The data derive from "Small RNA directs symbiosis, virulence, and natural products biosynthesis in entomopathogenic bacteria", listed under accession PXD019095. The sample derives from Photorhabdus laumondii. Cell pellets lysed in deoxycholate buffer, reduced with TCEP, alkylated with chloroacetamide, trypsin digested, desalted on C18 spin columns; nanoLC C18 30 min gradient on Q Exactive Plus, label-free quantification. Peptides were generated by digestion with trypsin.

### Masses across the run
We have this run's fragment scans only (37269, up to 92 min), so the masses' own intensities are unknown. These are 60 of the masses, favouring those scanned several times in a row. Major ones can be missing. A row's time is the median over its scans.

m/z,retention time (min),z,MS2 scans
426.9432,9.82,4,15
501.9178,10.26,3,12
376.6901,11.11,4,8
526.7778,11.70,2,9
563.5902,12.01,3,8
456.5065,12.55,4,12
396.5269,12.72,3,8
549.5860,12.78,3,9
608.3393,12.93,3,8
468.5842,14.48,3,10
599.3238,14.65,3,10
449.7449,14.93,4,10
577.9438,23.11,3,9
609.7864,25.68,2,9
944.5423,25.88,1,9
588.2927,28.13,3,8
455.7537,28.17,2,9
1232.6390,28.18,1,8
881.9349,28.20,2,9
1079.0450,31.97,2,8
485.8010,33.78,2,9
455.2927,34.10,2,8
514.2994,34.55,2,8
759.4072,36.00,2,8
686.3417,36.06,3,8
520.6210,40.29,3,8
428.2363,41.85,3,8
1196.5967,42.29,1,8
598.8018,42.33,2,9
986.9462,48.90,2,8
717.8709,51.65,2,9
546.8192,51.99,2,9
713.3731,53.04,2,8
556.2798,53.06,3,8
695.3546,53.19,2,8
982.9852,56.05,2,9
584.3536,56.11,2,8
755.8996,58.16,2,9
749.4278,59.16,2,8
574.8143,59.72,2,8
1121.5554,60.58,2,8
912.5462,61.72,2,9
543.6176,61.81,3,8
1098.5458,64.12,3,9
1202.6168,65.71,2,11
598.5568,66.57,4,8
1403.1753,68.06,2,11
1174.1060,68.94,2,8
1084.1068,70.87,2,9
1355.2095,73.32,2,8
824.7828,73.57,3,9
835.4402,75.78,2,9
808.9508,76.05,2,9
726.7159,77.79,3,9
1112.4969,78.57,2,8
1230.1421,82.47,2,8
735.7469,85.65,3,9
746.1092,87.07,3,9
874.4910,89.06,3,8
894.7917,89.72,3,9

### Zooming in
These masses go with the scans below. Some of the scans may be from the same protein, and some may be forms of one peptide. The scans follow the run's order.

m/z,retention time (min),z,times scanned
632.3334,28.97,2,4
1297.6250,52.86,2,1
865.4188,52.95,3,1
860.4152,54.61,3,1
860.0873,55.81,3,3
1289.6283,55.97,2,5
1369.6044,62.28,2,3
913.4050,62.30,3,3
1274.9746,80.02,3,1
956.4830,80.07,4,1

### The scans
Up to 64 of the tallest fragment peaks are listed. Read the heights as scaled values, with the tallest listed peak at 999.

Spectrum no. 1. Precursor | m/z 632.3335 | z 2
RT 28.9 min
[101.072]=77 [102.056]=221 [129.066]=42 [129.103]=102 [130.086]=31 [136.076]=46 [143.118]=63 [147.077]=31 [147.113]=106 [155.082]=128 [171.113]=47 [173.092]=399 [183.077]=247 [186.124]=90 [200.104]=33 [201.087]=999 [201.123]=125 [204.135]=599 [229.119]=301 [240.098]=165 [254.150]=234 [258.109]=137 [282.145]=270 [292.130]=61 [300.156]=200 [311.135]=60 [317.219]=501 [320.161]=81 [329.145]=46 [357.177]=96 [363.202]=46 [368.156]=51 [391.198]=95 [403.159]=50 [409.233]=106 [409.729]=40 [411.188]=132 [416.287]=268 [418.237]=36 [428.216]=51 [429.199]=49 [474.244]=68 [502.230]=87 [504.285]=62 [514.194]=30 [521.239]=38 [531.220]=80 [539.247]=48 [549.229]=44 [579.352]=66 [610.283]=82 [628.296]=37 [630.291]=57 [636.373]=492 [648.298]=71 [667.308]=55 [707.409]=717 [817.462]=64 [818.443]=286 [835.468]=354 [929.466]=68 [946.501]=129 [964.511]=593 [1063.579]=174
Proposed sequence: EAVEQAGYVLGK
Probability correct: 99%
Annotated peaks: 101.072 imm(Q) | 102.056 a1 | 129.066 int AG | 129.103 y1-18 | 130.086 y1-17 | 136.076 imm(Y) | 143.118 int AV-28 | 147.113 y1 | 171.113 int AV | 173.092 a2 | 183.077 b2-18 | 186.124 y2-18 | 200.104 int QA | 201.087 b2 | 201.123 int VE-28 | 204.135 y2 | 229.119 int VE | 240.098 int EQ-18 | 258.109 int EQ | 282.145 b3-18 | 292.130 int AGY | 300.156 b3 | 311.135 int EQA-18 | 317.219 y3 | 320.161 int GYV | 329.145 int EQA | 357.177 int VEQ | 391.198 int AGYV | 409.729 y8-17^2 | 411.188 b4-18 | 416.287 y4 | 418.237 y8^2 | 428.216 int AVEQ | 429.199 b4 | 474.244 y9-17^2 | 539.247 b5-18 | 579.352 y5 | 610.283 b6-18 | 628.296 b6 | 636.373 y6 | 667.308 b7-18 | 707.409 y7 | 818.443 y8-17 | 835.468 y8 | 946.501 y9-18 | 964.511 y9 | 1063.579 y10

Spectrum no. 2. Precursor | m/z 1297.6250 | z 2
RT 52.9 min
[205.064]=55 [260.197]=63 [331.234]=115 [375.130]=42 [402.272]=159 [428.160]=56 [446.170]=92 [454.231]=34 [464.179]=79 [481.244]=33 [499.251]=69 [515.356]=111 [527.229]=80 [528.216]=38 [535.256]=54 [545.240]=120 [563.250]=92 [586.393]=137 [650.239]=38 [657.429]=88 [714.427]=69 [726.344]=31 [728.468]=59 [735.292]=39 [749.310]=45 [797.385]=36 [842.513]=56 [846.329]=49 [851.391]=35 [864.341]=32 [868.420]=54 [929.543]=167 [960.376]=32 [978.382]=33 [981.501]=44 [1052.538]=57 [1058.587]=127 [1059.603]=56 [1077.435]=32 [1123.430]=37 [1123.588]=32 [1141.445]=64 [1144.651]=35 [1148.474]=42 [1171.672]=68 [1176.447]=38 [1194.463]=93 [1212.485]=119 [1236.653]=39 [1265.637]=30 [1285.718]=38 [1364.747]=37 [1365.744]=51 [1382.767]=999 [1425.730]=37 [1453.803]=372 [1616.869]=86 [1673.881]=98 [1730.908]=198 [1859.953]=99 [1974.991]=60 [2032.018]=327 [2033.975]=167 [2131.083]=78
Proposed sequence: GM[Oxidation]STAVGDEGGYAPNLESNAAALAAIK
Probability correct: 99%
Annotated peaks: 205.064 b2 | 260.197 y2 | 331.234 y3 | 375.130 b4-18 | 402.272 y4 | 446.170 b5-18 | 454.231 int PNLE | 464.179 b5 | 499.251 b6-64 | 515.356 y5 | 535.256 a6 | 545.240 b6-18 | 563.250 b6 | 586.393 y6 | 657.429 y7 | 728.468 y8 | 735.292 b8 | 842.513 y9 | 846.329 b9-18 | 864.341 b9 | 929.543 y10 | 960.376 b11-18 | 978.382 b11 | 1058.587 y11 | 1059.603 y11 isotope | 1123.430 b12-18 | 1141.445 b12 | 1148.474 b13-64 | 1171.672 y12 | 1212.485 b13 | 1265.637 p-64^2 | 1285.718 y13 | 1364.747 y14-18 | 1365.744 y14-17 | 1382.767 y14 | 1453.803 y15 | 1616.869 y16 | 1673.881 y17 | 1730.908 y18 | 1859.953 y19 | 1974.991 y20 | 2032.018 y21 | 2131.083 y22

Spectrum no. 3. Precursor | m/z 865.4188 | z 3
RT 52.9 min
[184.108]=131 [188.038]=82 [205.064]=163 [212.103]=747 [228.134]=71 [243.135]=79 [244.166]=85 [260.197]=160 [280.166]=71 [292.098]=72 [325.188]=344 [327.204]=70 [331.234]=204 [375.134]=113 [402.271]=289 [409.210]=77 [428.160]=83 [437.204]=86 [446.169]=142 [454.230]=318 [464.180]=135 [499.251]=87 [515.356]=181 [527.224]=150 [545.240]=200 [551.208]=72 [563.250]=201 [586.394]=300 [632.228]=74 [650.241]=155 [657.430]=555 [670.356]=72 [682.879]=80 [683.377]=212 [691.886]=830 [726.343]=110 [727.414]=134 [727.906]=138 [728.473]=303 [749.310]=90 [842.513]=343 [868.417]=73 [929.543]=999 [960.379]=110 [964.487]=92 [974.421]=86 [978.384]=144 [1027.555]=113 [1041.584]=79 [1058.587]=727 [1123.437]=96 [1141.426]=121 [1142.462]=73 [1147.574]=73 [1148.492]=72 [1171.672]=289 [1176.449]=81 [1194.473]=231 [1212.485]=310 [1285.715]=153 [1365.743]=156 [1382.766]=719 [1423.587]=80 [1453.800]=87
Same neutral mass as scan 2, in a different charge state and at about the same time. Recurring here: scan 2's y8, y9, y10, y11, y12, y13, y14 and y15.
Proposed sequence: GM[Oxidation]STAVGDEGGYAPNLESNAAALAAIK
Probability correct: 99%
Annotated peaks: 184.108 int PN-28 | 205.064 b2 | 212.103 int PN | 228.134 int NL | 243.135 int LE | 260.197 y2 | 292.098 b3 | 325.188 int PNL | 327.204 int AAAL | 331.234 y3 | 375.134 b4-18 | 402.271 y4 | 446.169 b5-18 | 454.230 int PNLE | 464.180 b5 | 499.251 b6-64 | 515.356 y5 | 545.240 b6-18 | 563.250 b6 | 586.394 y6 | 657.430 y7 | 682.879 y14-18^2 | 683.377 y14-17^2 | 691.886 y14^2 | 728.473 y8 | 842.513 y9 | 929.543 y10 | 960.379 b11-18 | 978.384 b11 | 1058.587 y11 | 1123.437 b12-18 | 1148.492 b13-64 | 1171.672 y12 | 1194.473 b13-18 | 1212.485 b13 | 1285.715 y13 | 1365.743 y14-17 | 1382.766 y14 | 1423.587 b15 | 1453.800 y15

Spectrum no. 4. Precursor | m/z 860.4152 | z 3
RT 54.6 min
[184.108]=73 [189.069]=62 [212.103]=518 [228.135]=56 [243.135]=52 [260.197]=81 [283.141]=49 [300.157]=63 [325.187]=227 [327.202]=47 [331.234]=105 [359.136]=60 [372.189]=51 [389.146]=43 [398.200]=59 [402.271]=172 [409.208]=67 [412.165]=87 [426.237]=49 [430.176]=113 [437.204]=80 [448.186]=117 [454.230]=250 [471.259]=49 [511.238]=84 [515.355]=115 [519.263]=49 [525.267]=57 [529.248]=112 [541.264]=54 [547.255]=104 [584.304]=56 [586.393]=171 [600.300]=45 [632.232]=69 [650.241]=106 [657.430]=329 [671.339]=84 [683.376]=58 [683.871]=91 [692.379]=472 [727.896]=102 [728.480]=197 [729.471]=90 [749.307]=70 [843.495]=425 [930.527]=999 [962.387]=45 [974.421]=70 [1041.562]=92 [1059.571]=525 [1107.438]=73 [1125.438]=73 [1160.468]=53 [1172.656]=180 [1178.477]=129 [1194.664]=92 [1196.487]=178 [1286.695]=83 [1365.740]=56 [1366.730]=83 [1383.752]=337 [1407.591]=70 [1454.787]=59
Against scan 3, this peptide measures about 15.01 Da lighter. Shared peaks include scan 3's y2, y3, y4, y5, y6 and y7.
Proposed sequence: GMSTAVGDEGGYAPNLESN[Deamidated]AAALAAIK
Probability correct: 98%
Annotated peaks: 184.108 int PN-28 | 189.069 b2 | 212.103 int PN | 228.135 int NL | 243.135 int LE | 260.197 y2 | 283.141 int APN | 325.187 int PNL | 327.202 int AAAL | 331.234 y3 | 359.136 b4-18 | 402.271 y4 | 430.176 b5-18 | 448.186 b5 | 454.230 int PNLE | 515.355 y5 | 519.263 a6 | 529.248 b6-18 | 541.264 int PNLES | 547.255 b6 | 586.393 y6 | 657.430 y7 | 683.376 y14-18^2 | 683.871 y14-17^2 | 692.379 y14^2 | 727.896 y15^2 | 843.495 y9 | 930.527 y10 | 962.387 b11 | 1041.562 y11-18 | 1059.571 y11 | 1107.438 b12-18 | 1172.656 y12 | 1178.477 b13-18 | 1196.487 b13 | 1286.695 y13 | 1365.740 y14-18 | 1366.730 y14-17 | 1383.752 y14 | 1407.591 b15 | 1454.787 y15

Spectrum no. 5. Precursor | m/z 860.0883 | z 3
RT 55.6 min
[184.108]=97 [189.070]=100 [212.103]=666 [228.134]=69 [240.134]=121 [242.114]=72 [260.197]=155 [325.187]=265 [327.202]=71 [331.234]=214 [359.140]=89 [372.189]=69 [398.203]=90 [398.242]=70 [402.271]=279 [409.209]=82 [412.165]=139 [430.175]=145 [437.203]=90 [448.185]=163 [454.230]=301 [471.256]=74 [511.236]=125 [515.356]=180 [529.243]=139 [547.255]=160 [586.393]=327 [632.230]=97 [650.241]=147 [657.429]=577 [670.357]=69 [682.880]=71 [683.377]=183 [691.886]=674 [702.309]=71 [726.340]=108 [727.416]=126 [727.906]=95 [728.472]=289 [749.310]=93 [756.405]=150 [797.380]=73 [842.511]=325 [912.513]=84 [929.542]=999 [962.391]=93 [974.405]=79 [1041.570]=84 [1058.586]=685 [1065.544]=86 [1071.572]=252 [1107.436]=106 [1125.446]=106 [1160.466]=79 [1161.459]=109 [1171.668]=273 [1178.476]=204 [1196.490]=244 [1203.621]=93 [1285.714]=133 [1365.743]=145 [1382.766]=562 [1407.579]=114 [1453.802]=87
Against scan 4, the neutral mass is about 0.98 Da lighter. Shared peaks include that scan's b13, b15, y2, y3, y4, y5, y6 and y7. Moved by the same mass: scan 4's y9 to 842.511, y10 to 929.542, y11 to 1058.586, y12 to 1171.668, y13 to 1285.714.
Proposed sequence: GMSTAVGDEGGYAPNLESNAAALAAIK
Probability correct: 99%
Annotated peaks: 184.108 int PN-28 | 189.070 b2 | 212.103 int PN | 228.134 int NL | 260.197 y2 | 325.187 int PNL | 327.202 int AAAL | 331.234 y3 | 359.140 b4-18 | 402.271 y4 | 430.175 b5-18 | 448.185 b5 | 454.230 int PNLE | 515.356 y5 | 529.243 b6-18 | 547.255 b6 | 586.393 y6 | 657.429 y7 | 682.880 y14-18^2 | 683.377 y14-17^2 | 691.886 y14^2 | 728.472 y8 | 842.511 y9 | 912.513 y10-17 | 929.542 y10 | 962.391 b11 | 1058.586 y11 | 1107.436 b12-18 | 1125.446 b12 | 1171.668 y12 | 1178.476 b13-18 | 1196.490 b13 | 1285.714 y13 | 1365.743 y14-17 | 1382.766 y14 | 1407.579 b15 | 1453.802 y15

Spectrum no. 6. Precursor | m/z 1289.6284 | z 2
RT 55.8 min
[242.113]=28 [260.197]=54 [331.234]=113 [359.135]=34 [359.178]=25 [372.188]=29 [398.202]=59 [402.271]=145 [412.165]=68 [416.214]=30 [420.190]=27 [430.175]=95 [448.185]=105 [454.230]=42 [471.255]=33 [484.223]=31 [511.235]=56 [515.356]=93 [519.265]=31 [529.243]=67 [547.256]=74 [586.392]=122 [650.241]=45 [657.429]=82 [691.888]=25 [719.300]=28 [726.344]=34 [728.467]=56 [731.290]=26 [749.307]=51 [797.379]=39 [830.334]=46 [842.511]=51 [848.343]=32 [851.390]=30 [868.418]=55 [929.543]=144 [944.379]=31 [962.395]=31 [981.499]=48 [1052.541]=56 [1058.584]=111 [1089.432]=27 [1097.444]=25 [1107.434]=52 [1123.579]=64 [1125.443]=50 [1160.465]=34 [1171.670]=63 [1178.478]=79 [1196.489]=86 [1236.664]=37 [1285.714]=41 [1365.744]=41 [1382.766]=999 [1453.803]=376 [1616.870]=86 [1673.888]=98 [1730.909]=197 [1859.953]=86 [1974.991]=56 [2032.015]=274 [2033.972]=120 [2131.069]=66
Same neutral mass as scan 5, at another charge and at about the same time. Recurring here: scan 5's y9, y10, y11, y12, y13, y14, y14^2 and y15.
Proposed sequence: GMSTAVGDEGGYAPNLESNAAALAAIK
Probability correct: 99%
Annotated peaks: 260.197 y2 | 331.234 y3 | 359.135 b4-18 | 402.271 y4 | 420.190 a5 | 430.175 b5-18 | 448.185 b5 | 454.230 int PNLE | 515.356 y5 | 519.265 a6 | 529.243 b6-18 | 547.256 b6 | 586.392 y6 | 657.429 y7 | 691.888 y14^2 | 719.300 b8 | 728.467 y8 | 830.334 b9-18 | 842.511 y9 | 848.343 b9 | 929.543 y10 | 944.379 b11-18 | 962.395 b11 | 1058.584 y11 | 1097.444 a12 | 1107.434 b12-18 | 1125.443 b12 | 1171.670 y12 | 1178.478 b13-18 | 1196.489 b13 | 1285.714 y13 | 1365.744 y14-17 | 1382.766 y14 | 1453.803 y15 | 1616.870 y16 | 1673.888 y17 | 1730.909 y18 | 1859.953 y19 | 1974.991 y20 | 2032.015 y21 | 2131.069 y22

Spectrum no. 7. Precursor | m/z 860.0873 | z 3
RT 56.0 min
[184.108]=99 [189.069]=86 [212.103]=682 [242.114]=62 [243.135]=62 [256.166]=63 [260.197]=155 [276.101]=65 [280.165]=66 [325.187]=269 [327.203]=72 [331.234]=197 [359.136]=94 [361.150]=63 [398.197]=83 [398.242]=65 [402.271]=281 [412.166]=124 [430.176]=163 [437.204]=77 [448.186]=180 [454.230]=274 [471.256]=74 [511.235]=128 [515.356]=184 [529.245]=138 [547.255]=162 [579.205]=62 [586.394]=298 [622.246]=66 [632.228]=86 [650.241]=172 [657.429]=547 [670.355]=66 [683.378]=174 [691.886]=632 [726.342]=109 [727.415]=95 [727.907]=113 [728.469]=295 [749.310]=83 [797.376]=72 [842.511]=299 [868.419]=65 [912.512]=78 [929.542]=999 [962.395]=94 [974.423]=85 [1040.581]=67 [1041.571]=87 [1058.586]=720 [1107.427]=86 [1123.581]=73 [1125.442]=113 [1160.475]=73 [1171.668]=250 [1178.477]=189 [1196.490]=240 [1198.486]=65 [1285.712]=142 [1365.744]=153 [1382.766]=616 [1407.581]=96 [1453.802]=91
The same neutral mass as scan 6, at another charge and at about the same time. The peaks in common include that scan's y9, y10, y11, y12, y13, y14, y14^2 and y15.
Proposed sequence: GMSTAVGDEGGYAPNLESNAAALAAIK
Probability correct: 99%
Annotated peaks: 184.108 int PN-28 | 189.069 b2 | 212.103 int PN | 243.135 int LE | 256.166 int AAL | 260.197 y2 | 276.101 b3 | 325.187 int PNL | 327.203 int AAAL | 331.234 y3 | 359.136 b4-18 | 402.271 y4 | 430.176 b5-18 | 448.186 b5 | 454.230 int PNLE | 515.356 y5 | 529.245 b6-18 | 547.255 b6 | 586.394 y6 | 657.429 y7 | 683.378 y14-17^2 | 691.886 y14^2 | 728.469 y8 | 842.511 y9 | 912.512 y10-17 | 929.542 y10 | 962.395 b11 | 1040.581 y11-18 | 1041.571 y11-18 isotope | 1058.586 y11 | 1171.668 y12 | 1178.477 b13-18 | 1196.490 b13 | 1285.712 y13 | 1365.744 y14-17 | 1382.766 y14 | 1407.581 b15 | 1453.802 y15

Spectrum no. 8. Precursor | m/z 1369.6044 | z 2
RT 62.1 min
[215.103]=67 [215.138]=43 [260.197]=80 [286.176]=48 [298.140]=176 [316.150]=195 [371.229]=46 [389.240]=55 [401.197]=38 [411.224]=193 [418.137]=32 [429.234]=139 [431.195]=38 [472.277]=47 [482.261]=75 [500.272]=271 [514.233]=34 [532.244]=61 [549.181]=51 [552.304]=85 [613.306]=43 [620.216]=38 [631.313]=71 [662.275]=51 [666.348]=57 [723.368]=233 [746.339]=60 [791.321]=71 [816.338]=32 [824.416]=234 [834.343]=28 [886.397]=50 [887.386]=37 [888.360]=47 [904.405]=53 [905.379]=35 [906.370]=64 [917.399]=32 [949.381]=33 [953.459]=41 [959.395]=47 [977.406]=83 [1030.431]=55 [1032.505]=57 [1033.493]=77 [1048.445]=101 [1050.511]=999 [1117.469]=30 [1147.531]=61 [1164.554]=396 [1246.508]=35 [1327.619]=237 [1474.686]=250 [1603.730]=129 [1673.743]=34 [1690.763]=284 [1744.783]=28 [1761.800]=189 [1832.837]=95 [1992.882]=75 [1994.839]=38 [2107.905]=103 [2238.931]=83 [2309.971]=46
Proposed sequence: DVTLAMDC[Carbamidomethyl]AASEFYNPETGNYELK
Probability correct: 99%
Annotated peaks: 215.103 b2 | 215.138 int TL | 260.197 y2 | 286.176 int TLA | 298.140 b3-18 | 316.150 b3 | 371.229 y3-18 | 389.240 y3 | 411.224 b4-18 | 418.137 int DC[Carbamidomethyl]AA | 429.234 b4 | 431.195 int LAMD | 472.277 a5 | 482.261 b5-18 | 500.272 b5 | 552.304 y4 | 613.306 b6-18 | 631.313 b6 | 662.275 int PETGNY | 666.348 y5 | 723.368 y6 | 746.339 b7 | 824.416 y7 | 888.360 b8-18 | 906.370 b8 | 953.459 y8 | 959.395 b9-18 | 977.406 b9 | 1030.431 b10-18 | 1032.505 y9-18 | 1033.493 y9-17 | 1048.445 b10 | 1050.511 y9 | 1117.469 b11-18 | 1147.531 y10-17 | 1164.554 y10 | 1246.508 b12-18 | 1327.619 y11 | 1474.686 y12 | 1603.730 y13 | 1673.743 y14-17 | 1690.763 y14 | 1744.783 y15-17 | 1761.800 y15 | 1832.837 y16 | 1992.882 y17 | 2107.905 y18 | 2238.931 y19 | 2309.971 y20

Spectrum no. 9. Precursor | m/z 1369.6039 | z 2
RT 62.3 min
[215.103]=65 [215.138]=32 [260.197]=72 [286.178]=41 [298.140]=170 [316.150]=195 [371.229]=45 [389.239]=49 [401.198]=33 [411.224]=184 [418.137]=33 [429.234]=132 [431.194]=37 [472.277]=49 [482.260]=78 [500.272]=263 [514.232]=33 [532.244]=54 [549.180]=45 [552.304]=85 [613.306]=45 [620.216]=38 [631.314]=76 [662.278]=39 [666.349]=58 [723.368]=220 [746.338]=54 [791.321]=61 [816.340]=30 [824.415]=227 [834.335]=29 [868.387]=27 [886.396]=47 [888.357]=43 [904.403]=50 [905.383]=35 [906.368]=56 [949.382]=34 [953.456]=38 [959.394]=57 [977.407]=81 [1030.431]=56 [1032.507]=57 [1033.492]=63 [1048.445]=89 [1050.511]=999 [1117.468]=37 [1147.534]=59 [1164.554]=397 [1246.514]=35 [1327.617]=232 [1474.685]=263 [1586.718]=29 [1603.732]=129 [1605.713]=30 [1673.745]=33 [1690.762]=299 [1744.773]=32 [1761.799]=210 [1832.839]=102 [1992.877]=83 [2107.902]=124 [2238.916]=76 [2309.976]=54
The same precursor as scan 8 and at about the same time. Shared peaks include scan 8's y13, y14, y15, y16, y17, y18, y19 and y20.
Proposed sequence: DVTLAMDC[Carbamidomethyl]AASEFYNPETGNYELK
Probability correct: 99%
Annotated peaks: 215.103 b2 | 215.138 int TL | 260.197 y2 | 286.178 int TLA | 298.140 b3-18 | 316.150 b3 | 371.229 y3-18 | 389.239 y3 | 411.224 b4-18 | 418.137 int DC[Carbamidomethyl]AA | 429.234 b4 | 431.194 int LAMD | 472.277 a5 | 482.260 b5-18 | 500.272 b5 | 552.304 y4 | 613.306 b6-18 | 631.314 b6 | 662.278 int PETGNY | 666.349 y5 | 723.368 y6 | 746.338 b7 | 824.415 y7 | 888.357 b8-18 | 906.368 b8 | 953.456 y8 | 959.394 b9-18 | 977.407 b9 | 1030.431 b10-18 | 1032.507 y9-18 | 1033.492 y9-17 | 1048.445 b10 | 1050.511 y9 | 1117.468 b11-18 | 1147.534 y10-17 | 1164.554 y10 | 1246.514 b12-18 | 1327.617 y11 | 1474.685 y12 | 1603.732 y13 | 1673.745 y14-17 | 1690.762 y14 | 1744.773 y15-17 | 1761.799 y15 | 1832.839 y16 | 1992.877 y17 | 2107.902 y18 | 2238.916 y19 | 2309.976 y20

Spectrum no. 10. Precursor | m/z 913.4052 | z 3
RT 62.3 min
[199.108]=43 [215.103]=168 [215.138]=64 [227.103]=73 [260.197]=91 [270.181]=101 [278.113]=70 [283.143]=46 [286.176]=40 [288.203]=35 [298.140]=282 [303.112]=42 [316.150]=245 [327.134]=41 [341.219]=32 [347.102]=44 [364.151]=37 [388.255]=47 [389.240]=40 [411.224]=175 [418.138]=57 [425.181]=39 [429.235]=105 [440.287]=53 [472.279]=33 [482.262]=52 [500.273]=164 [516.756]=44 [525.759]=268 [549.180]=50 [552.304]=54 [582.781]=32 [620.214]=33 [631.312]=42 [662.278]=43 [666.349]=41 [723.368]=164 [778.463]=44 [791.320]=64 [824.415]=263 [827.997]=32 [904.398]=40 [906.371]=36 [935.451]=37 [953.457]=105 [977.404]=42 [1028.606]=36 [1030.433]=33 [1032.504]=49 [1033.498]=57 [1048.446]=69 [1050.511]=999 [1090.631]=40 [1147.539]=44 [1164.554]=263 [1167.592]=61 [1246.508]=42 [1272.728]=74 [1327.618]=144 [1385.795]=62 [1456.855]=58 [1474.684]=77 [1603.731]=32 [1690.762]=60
Same neutral mass as scan 8, in a different charge state and at about the same time. Recurring here: scan 8's y7, y8, y9, y10, y11, y12, y13 and y14.
Proposed sequence: DVTLAMDC[Carbamidomethyl]AASEFYNPETGNYELK
Probability correct: 99%
Annotated peaks: 199.108 int PE-28 | 215.103 b2 | 215.138 int TL | 227.103 int PE | 260.197 y2 | 278.113 int YN | 286.176 int TLA | 298.140 b3-18 | 303.112 int C[Carbamidomethyl]AA | 316.150 b3 | 347.102 int DC[Carbamidomethyl]A | 364.151 int SEF | 389.240 y3 | 411.224 b4-18 | 418.138 int DC[Carbamidomethyl]AA | 425.181 int FYN | 429.235 b4 | 472.279 a5 | 482.262 b5-18 | 500.273 b5 | 516.756 y9-18^2 | 525.759 y9^2 | 552.304 y4 | 582.781 y10^2 | 631.312 b6 | 662.278 int PETGNY | 666.349 y5 | 723.368 y6 | 824.415 y7 | 906.371 b8 | 935.451 y8-18 | 953.457 y8 | 977.404 b9 | 1030.433 b10-18 | 1032.504 y9-18 | 1033.498 y9-18 isotope | 1048.446 b10 | 1050.511 y9 | 1164.554 y10 | 1246.508 b12-18 | 1327.618 y11 | 1474.684 y12 | 1603.731 y13 | 1690.762 y14
Further peaks fit a co-eluting peptide: GIVVAIDKDVVLVDAGLK, 2+, precursor 912.55. Ions: 270.181 b3 | 388.255 y4 | 440.287 b5 | 1028.606 y10

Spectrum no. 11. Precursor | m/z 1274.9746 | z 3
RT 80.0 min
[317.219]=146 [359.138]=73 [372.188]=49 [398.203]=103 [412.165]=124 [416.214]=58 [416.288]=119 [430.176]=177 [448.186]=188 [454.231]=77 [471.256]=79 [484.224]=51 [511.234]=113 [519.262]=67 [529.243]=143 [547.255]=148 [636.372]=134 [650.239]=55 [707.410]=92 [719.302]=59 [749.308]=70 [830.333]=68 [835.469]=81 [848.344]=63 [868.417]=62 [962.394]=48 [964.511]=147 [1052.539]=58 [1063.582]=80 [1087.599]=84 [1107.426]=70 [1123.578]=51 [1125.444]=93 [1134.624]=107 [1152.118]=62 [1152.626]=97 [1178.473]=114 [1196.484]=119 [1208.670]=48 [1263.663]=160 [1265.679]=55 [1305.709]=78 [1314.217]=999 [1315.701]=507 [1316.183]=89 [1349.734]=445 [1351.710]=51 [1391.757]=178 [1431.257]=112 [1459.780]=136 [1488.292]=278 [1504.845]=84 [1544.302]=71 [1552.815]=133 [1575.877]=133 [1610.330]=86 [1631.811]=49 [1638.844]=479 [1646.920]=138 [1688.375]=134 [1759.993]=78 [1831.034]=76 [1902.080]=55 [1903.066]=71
Compared with scan 5, the neutral mass is about 1244.66 Da heavier. The peaks in common include scan 5's b5, b6, b11, b12 and b13. Shifted by that mass: scan 5's y2 to 1504.845 (y14 here), y3 to 1575.877 (y15 here), y4 to 1646.920 (y16 here), y5 to 1759.993 (y17 here), y6 to 1831.034 (y18 here).
Proposed sequence: GMSTAVGDEGGYAPNLESNAAALAAIKEAVEQAGYVLGK
Probability correct: 99%
Annotated peaks: 317.219 y3 | 359.138 b4-18 | 416.288 y4 | 430.176 b5-18 | 448.186 b5 | 454.231 int PNLE | 519.262 a6 | 529.243 b6-18 | 547.255 b6 | 636.372 y6 | 707.410 y7 | 719.302 b8 | 830.333 b9-18 | 835.469 y8 | 848.344 b9 | 962.394 b11 | 964.511 y9 | 1063.582 y10 | 1087.599 y22^2 | 1107.426 b12-18 | 1125.444 b12 | 1134.624 y11 | 1152.118 y23^2 | 1152.626 y23^2 isotope | 1178.473 b13-18 | 1196.484 b13 | 1208.670 y24^2 | 1263.663 y12 | 1265.679 y25^2 | 1305.709 y26-17^2 | 1314.217 y26^2 | 1349.734 y27^2 | 1391.757 y13 | 1431.257 y28^2 | 1459.780 y29^2 | 1488.292 y30^2 | 1504.845 y14 | 1544.302 y31-17^2 | 1552.815 y31^2 | 1575.877 y15 | 1610.330 y32^2 | 1638.844 y33^2 | 1646.920 y16 | 1688.375 y34^2 | 1759.993 y17 | 1831.034 y18 | 1902.080 y19 | 1903.066 y19 isotope

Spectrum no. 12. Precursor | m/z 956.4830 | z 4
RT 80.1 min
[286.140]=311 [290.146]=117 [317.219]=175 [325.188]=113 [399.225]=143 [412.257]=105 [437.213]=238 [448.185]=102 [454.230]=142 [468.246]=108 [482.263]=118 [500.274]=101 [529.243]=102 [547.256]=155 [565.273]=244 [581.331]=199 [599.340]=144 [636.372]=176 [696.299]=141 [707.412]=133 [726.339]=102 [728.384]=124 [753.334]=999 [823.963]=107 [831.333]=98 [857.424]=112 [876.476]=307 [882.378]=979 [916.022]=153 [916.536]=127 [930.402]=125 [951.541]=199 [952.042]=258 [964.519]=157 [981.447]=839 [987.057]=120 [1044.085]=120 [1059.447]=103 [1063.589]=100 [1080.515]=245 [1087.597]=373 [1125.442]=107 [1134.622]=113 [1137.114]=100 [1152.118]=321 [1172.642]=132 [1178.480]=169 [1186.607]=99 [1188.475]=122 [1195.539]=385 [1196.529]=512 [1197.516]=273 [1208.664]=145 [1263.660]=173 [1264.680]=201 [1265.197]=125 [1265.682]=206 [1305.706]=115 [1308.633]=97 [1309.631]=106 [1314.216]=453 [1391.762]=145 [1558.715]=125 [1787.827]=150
Same neutral mass as scan 11, at another charge and at about the same time. Recurring here: that scan's y11, y12, y13, y22^2, y23^2, y24^2, y25^2 and y26^2.
Proposed sequence: GMSTAVGDEGGYAPNLESNAAALAAIKEAVEQAGYVLGK
Probability correct: 90%
Annotated peaks: 317.219 y3 | 325.188 int PNL | 448.185 b5 | 454.230 int PNLE | 529.243 b6-18 | 547.256 b6 | 636.372 y6 | 707.412 y7 | 823.963 y16^2 | 876.476 y26^3 | 916.022 y18^2 | 916.536 y18^2 isotope | 951.541 y19^2 | 952.042 y19^2 isotope | 964.519 y9 | 987.057 y20^2 | 1044.085 y21^2 | 1063.589 y10 | 1087.597 y22^2 | 1125.442 b12 | 1134.622 y11 | 1152.118 y23^2 | 1178.480 b13-18 | 1208.664 y24^2 | 1263.660 y12 | 1264.680 y12 isotope | 1265.682 y25^2 | 1305.706 y26-17^2 | 1314.216 y26^2 | 1391.762 y13
Further peaks fit a co-eluting peptide: EGVITVEEGTGLEDELDVVEGMQFDR, 3+, precursor 956.11. Ions: 286.140 b3 | 290.146 y2 | 399.225 b4 | 437.213 y3 | 500.274 b5 | 565.273 y4 | 599.340 b6 | 728.384 b7 | 753.334 y6 | 857.424 b8 | 882.378 y7 | 981.447 y8 | 1080.515 y9 | 1195.539 y10 | 1308.633 y11 | 1558.715 b15

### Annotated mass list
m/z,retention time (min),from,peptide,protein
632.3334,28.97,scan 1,EAVEQAGYVLGK,eno
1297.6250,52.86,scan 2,GM[Oxidation]STAVGDEGGYAPNLESNAAALAAIK,eno
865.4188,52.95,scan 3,GM[Oxidation]STAVGDEGGYAPNLESNAAALAAIK,eno
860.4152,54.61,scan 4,GMSTAVGDEGGYAPNLESN[Deamidated]AAALAAIK,eno
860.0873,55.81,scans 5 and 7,GMSTAVGDEGGYAPNLESNAAALAAIK,eno
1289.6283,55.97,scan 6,GMSTAVGDEGGYAPNLESNAAALAAIK,eno
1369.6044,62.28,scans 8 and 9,DVTLAMDC[Carbamidomethyl]AASEFYNPETGNYELK,eno
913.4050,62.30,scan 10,DVTLAMDC[Carbamidomethyl]AASEFYNPETGNYELK,eno
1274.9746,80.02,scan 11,GMSTAVGDEGGYAPNLESNAAALAAIKEAVEQAGYVLGK,eno
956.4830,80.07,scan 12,GMSTAVGDEGGYAPNLESNAAALAAIKEAVEQAGYVLGK,eno

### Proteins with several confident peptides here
- Scans 1, 2, 3, 4, 5, 6, 7, 8, 9, 10, 11 and 12: 4 peptides of Enolase (eno, Q7N835). These scans cover residues 201-263 of its 433 residues.